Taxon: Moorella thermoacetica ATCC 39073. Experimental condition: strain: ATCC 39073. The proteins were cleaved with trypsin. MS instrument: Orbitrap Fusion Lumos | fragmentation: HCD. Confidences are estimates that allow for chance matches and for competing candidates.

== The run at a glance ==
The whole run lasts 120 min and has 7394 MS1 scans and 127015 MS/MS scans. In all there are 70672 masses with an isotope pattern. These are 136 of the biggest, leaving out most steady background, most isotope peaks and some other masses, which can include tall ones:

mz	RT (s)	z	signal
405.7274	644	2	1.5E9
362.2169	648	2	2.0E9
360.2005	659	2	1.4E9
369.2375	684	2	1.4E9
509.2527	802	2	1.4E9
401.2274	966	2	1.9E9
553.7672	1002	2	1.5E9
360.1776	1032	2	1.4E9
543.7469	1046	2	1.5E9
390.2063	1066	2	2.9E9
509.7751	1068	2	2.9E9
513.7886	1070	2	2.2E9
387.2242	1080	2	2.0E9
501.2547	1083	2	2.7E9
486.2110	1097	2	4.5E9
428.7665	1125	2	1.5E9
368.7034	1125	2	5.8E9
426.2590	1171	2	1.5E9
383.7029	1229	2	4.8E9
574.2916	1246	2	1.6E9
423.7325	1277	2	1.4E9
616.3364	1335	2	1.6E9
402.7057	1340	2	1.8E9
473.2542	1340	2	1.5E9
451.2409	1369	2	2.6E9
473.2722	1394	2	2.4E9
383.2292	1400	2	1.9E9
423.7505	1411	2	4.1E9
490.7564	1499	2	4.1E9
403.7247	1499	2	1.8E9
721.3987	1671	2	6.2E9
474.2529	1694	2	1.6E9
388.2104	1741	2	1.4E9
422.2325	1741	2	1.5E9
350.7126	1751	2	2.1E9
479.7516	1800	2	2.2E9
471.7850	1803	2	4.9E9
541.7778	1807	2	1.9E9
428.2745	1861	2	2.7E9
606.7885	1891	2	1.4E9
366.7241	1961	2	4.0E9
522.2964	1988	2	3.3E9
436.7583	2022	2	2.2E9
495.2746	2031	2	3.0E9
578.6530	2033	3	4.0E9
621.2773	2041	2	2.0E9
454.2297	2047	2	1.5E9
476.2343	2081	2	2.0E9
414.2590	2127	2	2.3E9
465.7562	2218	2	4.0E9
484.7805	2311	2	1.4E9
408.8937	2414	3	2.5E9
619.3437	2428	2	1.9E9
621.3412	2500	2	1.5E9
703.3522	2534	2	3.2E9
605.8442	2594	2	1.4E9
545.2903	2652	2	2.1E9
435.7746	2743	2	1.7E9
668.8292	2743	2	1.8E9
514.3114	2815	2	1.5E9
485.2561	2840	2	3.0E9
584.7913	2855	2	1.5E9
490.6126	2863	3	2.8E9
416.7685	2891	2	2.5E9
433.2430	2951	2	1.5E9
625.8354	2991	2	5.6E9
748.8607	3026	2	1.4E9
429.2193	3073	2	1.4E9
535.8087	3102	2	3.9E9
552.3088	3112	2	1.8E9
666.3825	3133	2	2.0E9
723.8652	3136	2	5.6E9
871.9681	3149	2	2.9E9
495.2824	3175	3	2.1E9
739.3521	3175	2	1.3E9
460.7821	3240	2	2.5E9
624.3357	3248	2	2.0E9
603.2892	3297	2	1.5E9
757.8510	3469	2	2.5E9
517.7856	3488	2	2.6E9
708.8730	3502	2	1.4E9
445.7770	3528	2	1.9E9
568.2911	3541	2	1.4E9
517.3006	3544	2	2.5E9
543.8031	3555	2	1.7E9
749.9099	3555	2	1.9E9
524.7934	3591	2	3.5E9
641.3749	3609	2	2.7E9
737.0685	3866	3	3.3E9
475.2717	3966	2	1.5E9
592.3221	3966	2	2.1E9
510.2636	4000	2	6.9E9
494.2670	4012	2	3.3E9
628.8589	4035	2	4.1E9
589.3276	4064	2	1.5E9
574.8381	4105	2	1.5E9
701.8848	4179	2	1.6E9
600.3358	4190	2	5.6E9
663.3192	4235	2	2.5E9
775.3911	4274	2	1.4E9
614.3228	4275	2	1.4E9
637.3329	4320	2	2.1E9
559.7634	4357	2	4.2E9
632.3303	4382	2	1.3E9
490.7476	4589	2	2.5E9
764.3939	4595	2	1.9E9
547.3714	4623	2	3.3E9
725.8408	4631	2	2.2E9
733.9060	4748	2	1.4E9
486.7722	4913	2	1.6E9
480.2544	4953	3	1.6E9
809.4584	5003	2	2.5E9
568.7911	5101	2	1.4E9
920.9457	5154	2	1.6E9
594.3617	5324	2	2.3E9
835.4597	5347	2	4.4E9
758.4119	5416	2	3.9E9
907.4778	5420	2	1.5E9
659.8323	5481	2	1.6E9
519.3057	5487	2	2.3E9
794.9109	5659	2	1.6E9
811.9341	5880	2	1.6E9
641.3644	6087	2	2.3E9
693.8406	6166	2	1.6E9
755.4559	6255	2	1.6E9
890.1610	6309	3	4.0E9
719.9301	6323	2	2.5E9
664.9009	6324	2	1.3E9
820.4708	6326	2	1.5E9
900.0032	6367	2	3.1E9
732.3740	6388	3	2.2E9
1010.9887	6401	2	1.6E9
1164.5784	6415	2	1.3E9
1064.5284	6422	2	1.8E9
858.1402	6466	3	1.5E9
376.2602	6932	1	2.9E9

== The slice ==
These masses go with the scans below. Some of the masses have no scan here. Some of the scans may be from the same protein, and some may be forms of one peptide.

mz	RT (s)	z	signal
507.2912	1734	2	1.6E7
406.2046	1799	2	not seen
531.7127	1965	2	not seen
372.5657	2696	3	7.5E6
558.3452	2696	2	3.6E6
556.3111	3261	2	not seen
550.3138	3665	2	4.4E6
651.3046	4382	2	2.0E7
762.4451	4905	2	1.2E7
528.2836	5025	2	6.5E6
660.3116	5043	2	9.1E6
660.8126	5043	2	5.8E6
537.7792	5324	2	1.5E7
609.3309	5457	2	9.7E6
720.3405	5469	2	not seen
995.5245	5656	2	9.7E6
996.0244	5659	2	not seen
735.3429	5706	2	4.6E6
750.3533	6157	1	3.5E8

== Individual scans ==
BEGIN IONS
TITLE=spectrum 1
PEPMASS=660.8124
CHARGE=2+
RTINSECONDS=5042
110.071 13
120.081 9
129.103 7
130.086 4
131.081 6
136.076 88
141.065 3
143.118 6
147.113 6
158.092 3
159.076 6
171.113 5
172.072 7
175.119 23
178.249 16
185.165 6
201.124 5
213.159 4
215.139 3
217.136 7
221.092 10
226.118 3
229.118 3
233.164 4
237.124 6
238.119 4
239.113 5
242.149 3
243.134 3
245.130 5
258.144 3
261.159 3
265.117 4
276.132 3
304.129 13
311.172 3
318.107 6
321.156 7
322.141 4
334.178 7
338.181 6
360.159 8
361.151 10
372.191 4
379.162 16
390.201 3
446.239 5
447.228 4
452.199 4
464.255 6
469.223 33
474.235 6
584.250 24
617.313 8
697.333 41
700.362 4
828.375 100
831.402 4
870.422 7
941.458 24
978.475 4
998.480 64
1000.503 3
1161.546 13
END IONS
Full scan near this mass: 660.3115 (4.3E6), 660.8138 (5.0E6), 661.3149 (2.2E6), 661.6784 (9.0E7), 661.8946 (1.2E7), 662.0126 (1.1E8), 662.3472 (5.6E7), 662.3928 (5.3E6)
Annotated peaks: y1 (175.12); y2 (338.18); y3 (469.22); y4 (584.25); y5 (697.33); y6 (828.38); y7 (941.46); y8 (998.48); y9 (1161.55); b2 (159.08); b3 (322.14); b4 (379.16); y1-NH3 (158.09); y2-NH3 (321.16); y3-NH3 (452.20); b2-H2O (141.07); b3-H2O (304.13); b4-H2O (361.15); b5-H2O (474.24); a2 (131.08); int. GI-CO (143.12); int. GI (171.11); int. LD-CO (201.12); int. IM-CO (217.14); int. YG (221.09); int. LD (229.12); int. TY-CO (237.12); int. IM (245.13); int. TY (265.12); int. YGI (334.18); int. MLD (360.16); immonium Y (136.08)
Best hit: GTYGIMLDMYR selected as M+1
Estimated probability: 99%

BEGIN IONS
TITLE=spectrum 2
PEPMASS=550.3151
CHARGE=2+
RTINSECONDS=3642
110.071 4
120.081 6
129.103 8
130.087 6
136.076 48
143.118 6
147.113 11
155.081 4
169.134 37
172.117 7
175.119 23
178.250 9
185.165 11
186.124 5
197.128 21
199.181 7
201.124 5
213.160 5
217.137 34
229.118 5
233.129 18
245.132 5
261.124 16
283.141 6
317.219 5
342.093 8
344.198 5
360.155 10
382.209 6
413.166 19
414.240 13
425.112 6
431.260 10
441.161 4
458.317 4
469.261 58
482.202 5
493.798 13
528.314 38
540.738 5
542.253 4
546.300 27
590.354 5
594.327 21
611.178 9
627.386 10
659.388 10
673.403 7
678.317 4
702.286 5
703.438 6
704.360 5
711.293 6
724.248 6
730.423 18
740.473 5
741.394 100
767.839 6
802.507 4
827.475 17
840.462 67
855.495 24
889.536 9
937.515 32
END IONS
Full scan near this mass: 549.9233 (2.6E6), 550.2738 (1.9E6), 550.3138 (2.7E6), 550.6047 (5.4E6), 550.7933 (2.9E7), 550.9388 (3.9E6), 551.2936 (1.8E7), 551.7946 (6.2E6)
Annotated peaks: y1 (147.11); y4 (431.26); y5 (528.31); y6 (627.39); y7 (740.47); y8 (855.50); b2 (245.13); b3 (360.16); y1-H2O (129.10); y1-NH3 (130.09); y4-NH3 (414.24); a2 (217.14)
Best hit: MIDLVPANVK
Estimated probability: 99%
Looks chimeric with: YPVFYNGIK (2+), giving b2 (261.12); y3 (317.22); y5 (594.33); y6 (741.39); y7 (840.46); y8 (937.52)

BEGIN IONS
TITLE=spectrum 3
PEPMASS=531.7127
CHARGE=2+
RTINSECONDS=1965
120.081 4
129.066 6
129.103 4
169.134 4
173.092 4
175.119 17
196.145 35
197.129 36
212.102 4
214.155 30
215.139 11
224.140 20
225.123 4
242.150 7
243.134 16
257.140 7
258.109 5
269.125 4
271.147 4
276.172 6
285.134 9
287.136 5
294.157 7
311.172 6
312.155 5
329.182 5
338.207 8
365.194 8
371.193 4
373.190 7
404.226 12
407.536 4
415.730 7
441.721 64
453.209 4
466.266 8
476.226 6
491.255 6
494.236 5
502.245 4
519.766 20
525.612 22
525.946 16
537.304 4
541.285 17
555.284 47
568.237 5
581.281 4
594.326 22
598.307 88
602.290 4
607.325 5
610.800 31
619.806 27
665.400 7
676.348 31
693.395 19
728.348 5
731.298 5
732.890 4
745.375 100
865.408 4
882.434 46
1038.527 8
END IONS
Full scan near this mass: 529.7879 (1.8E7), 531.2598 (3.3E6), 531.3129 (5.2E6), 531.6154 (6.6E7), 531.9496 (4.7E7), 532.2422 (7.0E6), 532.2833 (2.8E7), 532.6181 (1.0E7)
Annotated peaks: y1 (175.12); y3 (453.21); y4 (568.24); y5 (731.30); a2 (173.09)
Best hit: EAMYDYDR
Estimated probability: 90%

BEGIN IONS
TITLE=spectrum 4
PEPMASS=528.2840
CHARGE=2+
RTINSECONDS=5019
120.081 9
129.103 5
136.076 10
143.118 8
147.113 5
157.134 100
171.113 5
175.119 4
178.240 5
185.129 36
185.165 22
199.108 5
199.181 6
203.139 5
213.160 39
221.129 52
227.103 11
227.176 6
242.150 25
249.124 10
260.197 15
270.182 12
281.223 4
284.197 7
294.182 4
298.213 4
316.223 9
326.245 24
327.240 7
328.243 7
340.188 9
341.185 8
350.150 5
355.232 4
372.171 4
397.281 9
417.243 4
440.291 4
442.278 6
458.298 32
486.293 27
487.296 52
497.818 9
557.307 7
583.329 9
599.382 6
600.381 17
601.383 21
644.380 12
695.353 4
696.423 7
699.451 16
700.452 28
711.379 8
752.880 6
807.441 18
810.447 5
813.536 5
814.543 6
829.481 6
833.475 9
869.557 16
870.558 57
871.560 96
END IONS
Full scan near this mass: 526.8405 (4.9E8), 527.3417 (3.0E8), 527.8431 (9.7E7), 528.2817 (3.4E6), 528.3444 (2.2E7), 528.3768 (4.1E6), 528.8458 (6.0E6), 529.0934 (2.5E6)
Annotated peaks: y1 (147.11); y2 (260.20); y4 (458.30); y5 (644.38); y6 (807.44); b2 (249.12); y1-H2O (129.10); y4-H2O (440.29); a2 (221.13); immonium F (120.08); immonium Y (136.08)
Best hit: TFYWPTLK
Estimated probability: 99%
Looks chimeric with: AIGLVLPELK (2+), giving b2 (185.13); b3 (242.15); b4 (355.23); y4 (486.29); y5 (599.38)

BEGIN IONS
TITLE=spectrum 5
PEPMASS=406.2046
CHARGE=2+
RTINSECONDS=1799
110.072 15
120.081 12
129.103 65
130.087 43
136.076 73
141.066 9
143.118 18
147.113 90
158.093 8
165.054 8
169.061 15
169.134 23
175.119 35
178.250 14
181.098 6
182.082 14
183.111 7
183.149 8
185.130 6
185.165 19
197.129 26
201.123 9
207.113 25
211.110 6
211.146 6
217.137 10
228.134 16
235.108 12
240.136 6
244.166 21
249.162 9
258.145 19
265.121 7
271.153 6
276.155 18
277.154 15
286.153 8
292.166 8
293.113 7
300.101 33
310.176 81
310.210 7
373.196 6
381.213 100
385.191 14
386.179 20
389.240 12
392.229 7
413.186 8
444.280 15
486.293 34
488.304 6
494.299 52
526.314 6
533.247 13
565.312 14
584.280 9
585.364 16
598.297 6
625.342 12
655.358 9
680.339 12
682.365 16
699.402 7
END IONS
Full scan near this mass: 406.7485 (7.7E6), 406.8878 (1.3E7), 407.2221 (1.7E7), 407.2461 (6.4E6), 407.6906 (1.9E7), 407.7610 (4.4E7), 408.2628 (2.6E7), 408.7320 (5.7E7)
Annotated peaks: y1 (147.11); y2 (310.18); y3 (381.21); y4 (494.30); y5 (625.34); y6 (682.37); y1-H2O (129.10); y1-NH3 (130.09); y2-H2O (292.17); b2-H2O (169.06); b3-H2O (300.10); b4-H2O (413.19); int. LA (185.13); int. AY-CO (207.11); int. AY (235.11); immonium Y (136.08)
Best hit: EGMLAYK
Estimated probability: 99%
Looks chimeric with: LNVPIEK (2+), giving b2 (228.13); y2 (276.16); y3 (389.24); y4 (486.29); y5 (585.36); y6 (699.40)

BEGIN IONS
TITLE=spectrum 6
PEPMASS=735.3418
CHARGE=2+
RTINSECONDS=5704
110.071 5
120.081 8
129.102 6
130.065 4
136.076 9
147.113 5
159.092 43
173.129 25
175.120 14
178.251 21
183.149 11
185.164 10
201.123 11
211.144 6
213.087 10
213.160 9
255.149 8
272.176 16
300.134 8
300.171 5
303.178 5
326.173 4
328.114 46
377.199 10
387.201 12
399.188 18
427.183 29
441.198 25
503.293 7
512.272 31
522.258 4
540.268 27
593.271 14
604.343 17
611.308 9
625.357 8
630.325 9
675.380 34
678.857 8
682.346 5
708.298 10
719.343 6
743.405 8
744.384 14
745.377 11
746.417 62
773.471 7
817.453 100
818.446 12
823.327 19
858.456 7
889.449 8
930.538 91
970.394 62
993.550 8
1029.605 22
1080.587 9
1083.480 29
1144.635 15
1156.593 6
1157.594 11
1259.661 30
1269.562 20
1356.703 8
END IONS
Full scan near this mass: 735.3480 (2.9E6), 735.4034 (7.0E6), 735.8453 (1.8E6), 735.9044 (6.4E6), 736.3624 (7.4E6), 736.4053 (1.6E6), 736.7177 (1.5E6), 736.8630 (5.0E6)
Annotated peaks: y1 (175.12); y3 (377.20); y5 (593.27); y6 (708.30); y7 (823.33); y8 (970.39); y9 (1083.48); y10 (1269.56); b2 (201.12); b3 (387.20); a2 (173.13); immonium F (120.08); immonium W (159.09)
Best hit: TVWLFDDTDMAR
Estimated probability: 99%
Looks chimeric with: LPDDVLAAATSLAGR (2+), giving b2 (211.14); y3 (303.18); b3 (326.17); b4 (441.20); y5 (503.29); b5 (540.27); y6 (604.34); y7 (675.38); y8 (746.42); y9 (817.45); y10 (930.54); y11 (1029.61); y12 (1144.64); y13 (1259.66)

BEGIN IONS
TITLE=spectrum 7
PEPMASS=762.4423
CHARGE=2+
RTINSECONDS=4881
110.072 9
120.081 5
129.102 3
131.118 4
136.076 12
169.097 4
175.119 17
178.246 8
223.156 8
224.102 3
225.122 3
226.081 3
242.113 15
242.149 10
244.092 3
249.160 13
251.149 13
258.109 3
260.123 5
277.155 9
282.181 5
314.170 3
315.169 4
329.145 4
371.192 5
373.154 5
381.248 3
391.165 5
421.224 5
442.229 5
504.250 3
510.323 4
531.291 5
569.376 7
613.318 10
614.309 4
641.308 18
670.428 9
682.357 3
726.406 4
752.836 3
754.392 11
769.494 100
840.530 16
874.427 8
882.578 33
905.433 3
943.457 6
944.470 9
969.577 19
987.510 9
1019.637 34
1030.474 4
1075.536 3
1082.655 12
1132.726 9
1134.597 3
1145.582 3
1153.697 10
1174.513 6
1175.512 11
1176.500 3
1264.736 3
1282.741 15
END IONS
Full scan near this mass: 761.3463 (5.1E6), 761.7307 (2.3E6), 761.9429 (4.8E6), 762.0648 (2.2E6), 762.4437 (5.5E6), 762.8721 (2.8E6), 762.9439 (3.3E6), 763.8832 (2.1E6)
Annotated peaks: y1 (175.12); y5 (569.38); y6 (670.43); y7 (769.49); y8 (840.53); y9 (969.58); y10 (1082.66); y11 (1153.70); y12 (1282.74); b2 (242.15); b3 (371.19); b4 (442.23); y12-H2O (1264.74); b2-NH3 (225.12); int. PLA (282.18); int. EAL (314.17); int. QEA (329.15)
Best hit: LQEALEAVTPLAIR
Estimated probability: 99%

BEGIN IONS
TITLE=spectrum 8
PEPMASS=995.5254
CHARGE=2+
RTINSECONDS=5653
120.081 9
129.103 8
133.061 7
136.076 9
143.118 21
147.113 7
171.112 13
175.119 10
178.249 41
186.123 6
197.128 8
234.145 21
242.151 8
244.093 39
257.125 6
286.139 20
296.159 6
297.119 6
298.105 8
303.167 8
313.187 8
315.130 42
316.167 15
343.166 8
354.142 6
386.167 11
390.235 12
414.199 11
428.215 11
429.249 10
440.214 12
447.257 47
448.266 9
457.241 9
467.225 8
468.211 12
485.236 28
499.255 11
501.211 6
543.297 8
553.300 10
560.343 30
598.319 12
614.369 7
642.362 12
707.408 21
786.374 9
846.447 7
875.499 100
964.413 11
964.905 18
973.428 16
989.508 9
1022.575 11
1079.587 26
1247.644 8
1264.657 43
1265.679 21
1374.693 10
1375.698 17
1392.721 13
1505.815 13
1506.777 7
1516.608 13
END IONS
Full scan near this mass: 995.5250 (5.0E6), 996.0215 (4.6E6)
Annotated peaks: y1 (147.11); y2 (234.15); y4 (390.24); y5 (447.26); y6 (560.34); y7 (707.41); y9 (875.50); y10 (1022.58); y11 (1079.59); y13 (1264.66); y14 (1392.72); y15 (1505.82); b2 (171.11); b3 (286.14); b4 (414.20); b5 (485.24); b6 (598.32); y1-H2O (129.10); y5-H2O (429.25); y13-NH3 (1247.64); y14-NH3 (1375.70); b5-H2O (467.23); b5-NH3 (468.21); a2 (143.12); a5 (457.24); int. LQ (242.15); int. DQ (244.09); int. QAL (313.19); int. DQA (315.13); int. FPA (316.17); int. DQAL (428.22); int. PAFLGG (543.30); immonium F (120.08)
Best hit: AVDQALQGQGFPAFLGGVSK
Estimated probability: 99%

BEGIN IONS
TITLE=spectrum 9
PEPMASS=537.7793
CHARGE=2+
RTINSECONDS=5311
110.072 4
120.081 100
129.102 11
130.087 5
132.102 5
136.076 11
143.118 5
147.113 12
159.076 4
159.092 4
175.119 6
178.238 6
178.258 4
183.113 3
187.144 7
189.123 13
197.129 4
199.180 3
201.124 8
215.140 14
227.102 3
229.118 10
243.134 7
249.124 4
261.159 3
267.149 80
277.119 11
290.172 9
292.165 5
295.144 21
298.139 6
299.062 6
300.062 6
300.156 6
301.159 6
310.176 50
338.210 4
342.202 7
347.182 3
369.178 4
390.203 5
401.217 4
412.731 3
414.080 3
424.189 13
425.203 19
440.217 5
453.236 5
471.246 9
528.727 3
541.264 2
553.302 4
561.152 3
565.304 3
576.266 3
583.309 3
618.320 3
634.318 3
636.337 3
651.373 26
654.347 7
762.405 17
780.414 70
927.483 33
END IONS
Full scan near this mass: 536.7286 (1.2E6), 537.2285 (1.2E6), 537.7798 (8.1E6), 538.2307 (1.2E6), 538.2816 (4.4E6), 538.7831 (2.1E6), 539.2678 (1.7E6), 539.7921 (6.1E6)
Annotated peaks: y1 (147.11); y2 (310.18); y3 (425.20); y5 (651.37); y6 (780.41); y7 (927.48); b2 (295.14); b3 (424.19); y1-H2O (129.10); y1-NH3 (130.09); y2-H2O (292.17); y6-H2O (762.41); a2 (267.15); int. LD-CO (201.12); int. EI-CO (215.14); int. LD (229.12); int. EI (243.13); int. FE-CO (249.12); int. FE (277.12); int. ILD (342.20); int. FEI (390.20); int. EILD (471.25); immonium F (120.08); immonium Y (136.08)
Best hit: FFEILDYK
Estimated probability: 99%

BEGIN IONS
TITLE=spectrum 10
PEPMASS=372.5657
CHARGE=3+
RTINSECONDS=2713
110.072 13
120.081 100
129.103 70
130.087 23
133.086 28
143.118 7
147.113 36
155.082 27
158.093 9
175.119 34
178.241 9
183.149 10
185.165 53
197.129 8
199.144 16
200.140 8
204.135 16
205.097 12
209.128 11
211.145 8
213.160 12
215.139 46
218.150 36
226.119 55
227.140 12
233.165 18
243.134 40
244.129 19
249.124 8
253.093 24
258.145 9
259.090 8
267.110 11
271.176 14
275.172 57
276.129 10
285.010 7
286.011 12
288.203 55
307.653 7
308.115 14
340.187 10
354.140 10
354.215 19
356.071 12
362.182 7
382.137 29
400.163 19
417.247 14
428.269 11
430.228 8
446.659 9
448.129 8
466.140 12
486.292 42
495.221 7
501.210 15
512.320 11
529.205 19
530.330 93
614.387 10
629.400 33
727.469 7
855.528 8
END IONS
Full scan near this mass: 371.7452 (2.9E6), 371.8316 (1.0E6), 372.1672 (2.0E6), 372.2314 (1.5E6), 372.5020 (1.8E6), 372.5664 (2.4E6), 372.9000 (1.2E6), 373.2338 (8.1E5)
Annotated peaks: y1 (147.11); y4 (486.29); y5 (614.39); y6 (727.47); y8 (855.53); y8 2+ (428.27); y1-H2O (129.10); y1-NH3 (130.09); y2-H2O (258.15); a2 (233.17); immonium F (120.08)
Best hit: IFGALKPLEK
Estimated probability: 99%

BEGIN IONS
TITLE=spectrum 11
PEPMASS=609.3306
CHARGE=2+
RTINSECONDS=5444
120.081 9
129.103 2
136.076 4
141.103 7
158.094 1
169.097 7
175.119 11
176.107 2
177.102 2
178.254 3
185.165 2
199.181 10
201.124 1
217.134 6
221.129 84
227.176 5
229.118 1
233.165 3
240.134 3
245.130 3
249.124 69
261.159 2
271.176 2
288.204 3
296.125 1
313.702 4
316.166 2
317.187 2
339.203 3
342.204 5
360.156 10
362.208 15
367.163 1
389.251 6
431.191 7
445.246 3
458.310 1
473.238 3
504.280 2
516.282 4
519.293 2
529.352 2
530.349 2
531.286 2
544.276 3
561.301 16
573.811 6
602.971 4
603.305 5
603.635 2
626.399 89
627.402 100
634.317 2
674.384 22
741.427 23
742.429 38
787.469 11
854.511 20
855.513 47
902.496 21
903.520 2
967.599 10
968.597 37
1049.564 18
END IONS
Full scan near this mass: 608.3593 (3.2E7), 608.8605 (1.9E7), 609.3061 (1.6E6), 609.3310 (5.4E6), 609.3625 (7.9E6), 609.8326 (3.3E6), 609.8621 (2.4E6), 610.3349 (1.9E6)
Annotated peaks: y1 (175.12); y2 (288.20); y3 (389.25); y4 (504.28); y5 (561.30); y6 (674.38); y7 (787.47); y8 (902.50); y9 (1049.56); y10 2+ (573.81); b2 (169.10); b3 (316.17); b4 (431.19); b5 (544.28); y1-NH3 (158.09); y2-NH3 (271.18); y9-H2O 2+ (516.28); a2 (141.10); immonium F (120.08)
Best hit: APFDIIGDTLR
Estimated probability: 99%

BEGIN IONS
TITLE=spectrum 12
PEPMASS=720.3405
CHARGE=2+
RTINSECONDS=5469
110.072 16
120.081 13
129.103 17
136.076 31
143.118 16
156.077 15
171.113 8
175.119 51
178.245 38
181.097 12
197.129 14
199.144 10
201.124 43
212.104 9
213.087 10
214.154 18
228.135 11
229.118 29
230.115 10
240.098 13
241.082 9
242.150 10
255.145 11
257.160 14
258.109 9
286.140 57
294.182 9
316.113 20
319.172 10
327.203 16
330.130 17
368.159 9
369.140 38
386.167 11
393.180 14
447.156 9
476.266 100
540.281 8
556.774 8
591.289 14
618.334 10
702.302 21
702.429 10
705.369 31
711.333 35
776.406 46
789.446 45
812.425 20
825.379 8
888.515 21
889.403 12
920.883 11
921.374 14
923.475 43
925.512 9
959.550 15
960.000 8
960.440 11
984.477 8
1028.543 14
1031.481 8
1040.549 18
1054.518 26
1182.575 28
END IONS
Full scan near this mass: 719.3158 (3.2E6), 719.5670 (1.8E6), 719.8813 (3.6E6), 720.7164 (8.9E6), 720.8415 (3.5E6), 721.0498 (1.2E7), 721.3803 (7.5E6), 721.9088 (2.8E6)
Annotated peaks: y1 (175.12); y3 (319.17); y5 (618.33); y6 (705.37); y7 (776.41); y8 (923.48); y9 (1054.52); y10 (1182.58); b2 (258.11); b3 (386.17); b2-H2O (240.10); b2-NH3 (241.08); b3-H2O (368.16); b3-NH3 (369.14); a2 (230.12); p-H2O 2+ (711.33); immonium F (120.08)
Best hit: QEQMFASWLSGR
Estimated probability: 99%

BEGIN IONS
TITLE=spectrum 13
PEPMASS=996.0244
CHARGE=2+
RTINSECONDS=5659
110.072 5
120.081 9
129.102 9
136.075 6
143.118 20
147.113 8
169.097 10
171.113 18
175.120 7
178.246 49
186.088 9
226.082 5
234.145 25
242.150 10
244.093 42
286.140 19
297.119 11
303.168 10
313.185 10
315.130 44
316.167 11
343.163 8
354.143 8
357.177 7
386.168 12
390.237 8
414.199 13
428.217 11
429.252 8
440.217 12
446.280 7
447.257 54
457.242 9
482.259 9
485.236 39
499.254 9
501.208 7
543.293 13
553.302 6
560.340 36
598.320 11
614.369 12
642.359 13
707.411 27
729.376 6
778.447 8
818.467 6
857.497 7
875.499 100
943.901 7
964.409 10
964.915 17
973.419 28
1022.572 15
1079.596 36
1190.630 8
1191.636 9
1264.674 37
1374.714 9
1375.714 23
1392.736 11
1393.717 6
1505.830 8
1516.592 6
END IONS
Annotated peaks: y1 (147.11); y2 (234.15); y4 (390.24); y5 (447.26); y6 (560.34); y7 (707.41); y8 (778.45); y9 (875.50); y10 (1022.57); y11 (1079.60); y13 (1264.67); y14 (1392.74); b2 (171.11); b3 (286.14); b4 (414.20); b5 (485.24); b6 (598.32); y1-H2O (129.10); y9-H2O (857.50); y12-NH3 (1190.63); y14-H2O (1374.71); y14-NH3 (1375.71); a2 (143.12); a5 (457.24); int. PA (169.10); int. QG (186.09); int. LQ (242.15); int. DQ (244.09); int. QAL (313.19); int. DQA (315.13); int. FPA (316.17); int. VDQ (343.16); int. DQAL (428.22); int. PAFL (429.25); int. PAFLGG (543.29); immonium F (120.08); y12-NH3 13C (1191.64)
Best hit: AVDQALQGQGFPAFLGGVSK selected as M+1
Estimated probability: 99%

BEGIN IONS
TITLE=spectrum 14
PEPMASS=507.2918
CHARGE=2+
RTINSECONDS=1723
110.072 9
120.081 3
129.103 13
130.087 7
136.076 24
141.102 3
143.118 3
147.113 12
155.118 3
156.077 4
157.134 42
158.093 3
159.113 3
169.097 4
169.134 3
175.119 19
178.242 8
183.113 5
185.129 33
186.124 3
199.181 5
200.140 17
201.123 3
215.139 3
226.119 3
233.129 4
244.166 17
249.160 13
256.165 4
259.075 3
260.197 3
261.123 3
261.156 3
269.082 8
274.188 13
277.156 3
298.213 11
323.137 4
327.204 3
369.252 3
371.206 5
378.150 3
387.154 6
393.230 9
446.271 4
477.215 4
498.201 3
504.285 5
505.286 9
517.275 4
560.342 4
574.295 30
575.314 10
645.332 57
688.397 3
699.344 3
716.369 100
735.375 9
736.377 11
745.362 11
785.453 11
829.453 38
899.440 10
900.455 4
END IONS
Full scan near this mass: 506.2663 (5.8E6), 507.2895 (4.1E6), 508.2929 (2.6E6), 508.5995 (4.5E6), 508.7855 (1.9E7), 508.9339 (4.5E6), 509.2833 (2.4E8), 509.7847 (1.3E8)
Annotated peaks: y1 (175.12); y2 (274.19); y4 (517.28); y5 (574.30); y6 (645.33); y7 (716.37); y8 (829.45); b2 (185.13); b3 (298.21); b4 (369.25); y1-NH3 (158.09); y7-NH3 (699.34); a2 (157.13); int. IAA (256.17)
Best hit: ALIAAGNEVR
Estimated probability: 99%

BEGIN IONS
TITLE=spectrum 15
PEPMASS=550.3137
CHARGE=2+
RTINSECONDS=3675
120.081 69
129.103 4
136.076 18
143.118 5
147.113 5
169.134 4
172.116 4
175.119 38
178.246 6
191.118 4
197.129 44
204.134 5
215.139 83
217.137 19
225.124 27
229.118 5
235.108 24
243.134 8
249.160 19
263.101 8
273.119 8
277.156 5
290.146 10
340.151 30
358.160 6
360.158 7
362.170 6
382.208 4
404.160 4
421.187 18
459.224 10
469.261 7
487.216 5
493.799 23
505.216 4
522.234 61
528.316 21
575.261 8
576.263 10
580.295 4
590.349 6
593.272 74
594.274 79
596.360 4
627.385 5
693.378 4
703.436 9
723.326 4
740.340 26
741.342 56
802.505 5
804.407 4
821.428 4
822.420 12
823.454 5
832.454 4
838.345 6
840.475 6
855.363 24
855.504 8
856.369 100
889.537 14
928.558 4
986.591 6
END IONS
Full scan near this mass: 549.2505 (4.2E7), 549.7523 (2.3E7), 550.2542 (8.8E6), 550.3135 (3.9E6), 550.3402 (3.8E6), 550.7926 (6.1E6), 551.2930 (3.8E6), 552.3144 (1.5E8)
Same precursor as scan 2. Recurring here: that scan's b3, y1, y5, y6 and y8.
Annotated peaks: y1 (147.11); y5 (528.32); y6 (627.39); y8 (855.50); b3 (360.16); y1-H2O (129.10); a2 (217.14)
Best hit: MIDLVPANVK
Estimated probability: 90%
Looks chimeric with: ELDFATMDR (2+), giving y1 (175.12); b2 (243.13); y2 (290.15); b3 (358.16); y3 (421.19); y4 (522.23); y5 (593.27); y6 (740.34); y7 (855.36)

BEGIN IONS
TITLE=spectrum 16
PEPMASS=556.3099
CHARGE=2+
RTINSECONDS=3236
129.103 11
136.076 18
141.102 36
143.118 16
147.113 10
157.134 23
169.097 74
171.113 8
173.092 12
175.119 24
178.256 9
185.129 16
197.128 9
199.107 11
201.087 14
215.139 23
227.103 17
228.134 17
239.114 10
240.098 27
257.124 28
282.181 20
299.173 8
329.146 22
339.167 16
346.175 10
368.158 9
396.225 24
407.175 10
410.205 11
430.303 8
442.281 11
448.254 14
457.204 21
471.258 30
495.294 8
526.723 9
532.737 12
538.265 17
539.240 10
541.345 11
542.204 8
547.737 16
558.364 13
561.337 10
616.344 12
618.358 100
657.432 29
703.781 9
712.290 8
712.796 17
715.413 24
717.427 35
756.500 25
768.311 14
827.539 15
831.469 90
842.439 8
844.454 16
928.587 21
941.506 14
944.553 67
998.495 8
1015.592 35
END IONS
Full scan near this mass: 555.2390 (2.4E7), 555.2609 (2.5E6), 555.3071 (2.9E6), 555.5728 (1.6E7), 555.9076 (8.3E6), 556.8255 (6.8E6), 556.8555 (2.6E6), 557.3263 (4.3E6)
Annotated peaks: y1 (175.12); y5 (616.34); y6 (715.41); y7 (844.45); y8 (941.51); y8 2+ (471.26); b2 (171.11); a2 (143.12)
Best hit: GLPEVQEALR
Estimated probability: 85%
Also possible: other 15%

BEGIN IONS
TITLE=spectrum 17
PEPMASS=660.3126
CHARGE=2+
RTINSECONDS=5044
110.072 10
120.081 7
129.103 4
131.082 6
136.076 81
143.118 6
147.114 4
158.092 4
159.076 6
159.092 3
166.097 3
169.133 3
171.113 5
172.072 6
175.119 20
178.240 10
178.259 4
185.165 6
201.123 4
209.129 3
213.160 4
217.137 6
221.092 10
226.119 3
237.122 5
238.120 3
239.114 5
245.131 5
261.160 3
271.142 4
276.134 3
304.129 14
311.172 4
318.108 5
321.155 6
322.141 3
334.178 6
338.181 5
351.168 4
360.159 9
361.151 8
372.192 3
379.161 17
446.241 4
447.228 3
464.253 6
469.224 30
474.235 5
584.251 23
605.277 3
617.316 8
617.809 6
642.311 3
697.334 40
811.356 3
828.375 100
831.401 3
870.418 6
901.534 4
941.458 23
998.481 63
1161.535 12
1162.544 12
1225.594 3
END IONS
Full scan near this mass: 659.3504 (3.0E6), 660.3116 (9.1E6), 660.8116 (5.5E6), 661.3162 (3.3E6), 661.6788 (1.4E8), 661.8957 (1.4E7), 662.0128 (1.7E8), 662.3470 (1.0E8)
Annotated peaks: y1 (175.12); y2 (338.18); y3 (469.22); y4 (584.25); y5 (697.33); y6 (828.38); y7 (941.46); y8 (998.48); y9 (1161.54); b2 (159.08); b3 (322.14); b4 (379.16); y1-NH3 (158.09); y2-NH3 (321.16); y6-NH3 (811.36); b3-H2O (304.13); b4-H2O (361.15); b5-H2O (474.24); b6-H2O (605.28); a2 (131.08); a4 (351.17); int. GI-CO (143.12); int. GI (171.11); int. IM-CO (217.14); int. YG (221.09); int. IM (245.13); int. YGI (334.18); int. MLD (360.16); immonium Y (136.08); y9 13C (1162.54)
Best hit: GTYGIMLDMYR
Estimated probability: 99%

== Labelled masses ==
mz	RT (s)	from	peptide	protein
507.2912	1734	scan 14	ALIAAGNEVR	Uroporphyrinogen decarboxylase (URO-D) domain-containing protein (Q2RIW2)
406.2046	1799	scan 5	EGMLAYK	Uncharacterized protein (Q2RKQ6)
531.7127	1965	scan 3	EAMYDYDR	Uroporphyrinogen decarboxylase (URO-D) domain-containing protein (Q2RIW2)
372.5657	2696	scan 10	IFGALKPLEK	Uroporphyrinogen decarboxylase (URO-D) domain-containing protein (Q2RIW2)
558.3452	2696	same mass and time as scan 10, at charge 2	IFGALKPLEK	Uroporphyrinogen decarboxylase (URO-D) domain-containing protein (Q2RIW2)
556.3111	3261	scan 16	GLPEVQEALR	Uroporphyrinogen decarboxylase (URO-D) domain-containing protein (Q2RIW2)
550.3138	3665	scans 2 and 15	MIDLVPANVK	Uncharacterized protein (Q2RKQ6)
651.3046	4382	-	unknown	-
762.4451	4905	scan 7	LQEALEAVTPLAIR	Uroporphyrinogen decarboxylase (URO-D) domain-containing protein (Q2RIW2)
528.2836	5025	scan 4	TFYWPTLK	Uroporphyrinogen decarboxylase (URO-D) domain-containing protein (Q2RIW2)
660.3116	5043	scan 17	GTYGIMLDMYR	Uroporphyrinogen decarboxylase (URO-D) domain-containing protein (Q2RIW2)
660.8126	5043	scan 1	GTYGIMLDMYR selected as M+1	Uroporphyrinogen decarboxylase (URO-D) domain-containing protein (Q2RIW2)
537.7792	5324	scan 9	FFEILDYK	Uroporphyrinogen decarboxylase (URO-D) domain-containing protein (Q2RIW2)
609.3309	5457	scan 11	APFDIIGDTLR	Uroporphyrinogen decarboxylase (URO-D) domain-containing protein (Q2RIW2)
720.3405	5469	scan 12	QEQMFASWLSGR	Uroporphyrinogen decarboxylase (URO-D) domain-containing protein (Q2RIW2)
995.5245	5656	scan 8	AVDQALQGQGFPAFLGGVSK	Uroporphyrinogen decarboxylase (URO-D) domain-containing protein (Q2RIW2)
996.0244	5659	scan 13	AVDQALQGQGFPAFLGGVSK selected as M+1	Uroporphyrinogen decarboxylase (URO-D) domain-containing protein (Q2RIW2)
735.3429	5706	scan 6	TVWLFDDTDMAR	Uroporphyrinogen decarboxylase (URO-D) domain-containing protein (Q2RIW2)
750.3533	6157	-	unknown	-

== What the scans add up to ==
- Scans 1, 3, 4, 6, 7, 8, 9, 10, 11, 12, 13, 14, 16 and 17: 12 peptides of Uroporphyrinogen decarboxylase (URO-D) domain-containing protein (Moth_1314, Q2RIW2). These scans cover residues 7-18, 71-78, 106-113, 160-169, 190-209, 217-258, 263-276, 309-316 and 352-363 of its 438 residues.
- Scans 2, 5 and 15: 2 peptides of Uncharacterized protein (Moth_0655, Q2RKQ6). These scans cover residues 6-15 and 98-104 of its 122 residues.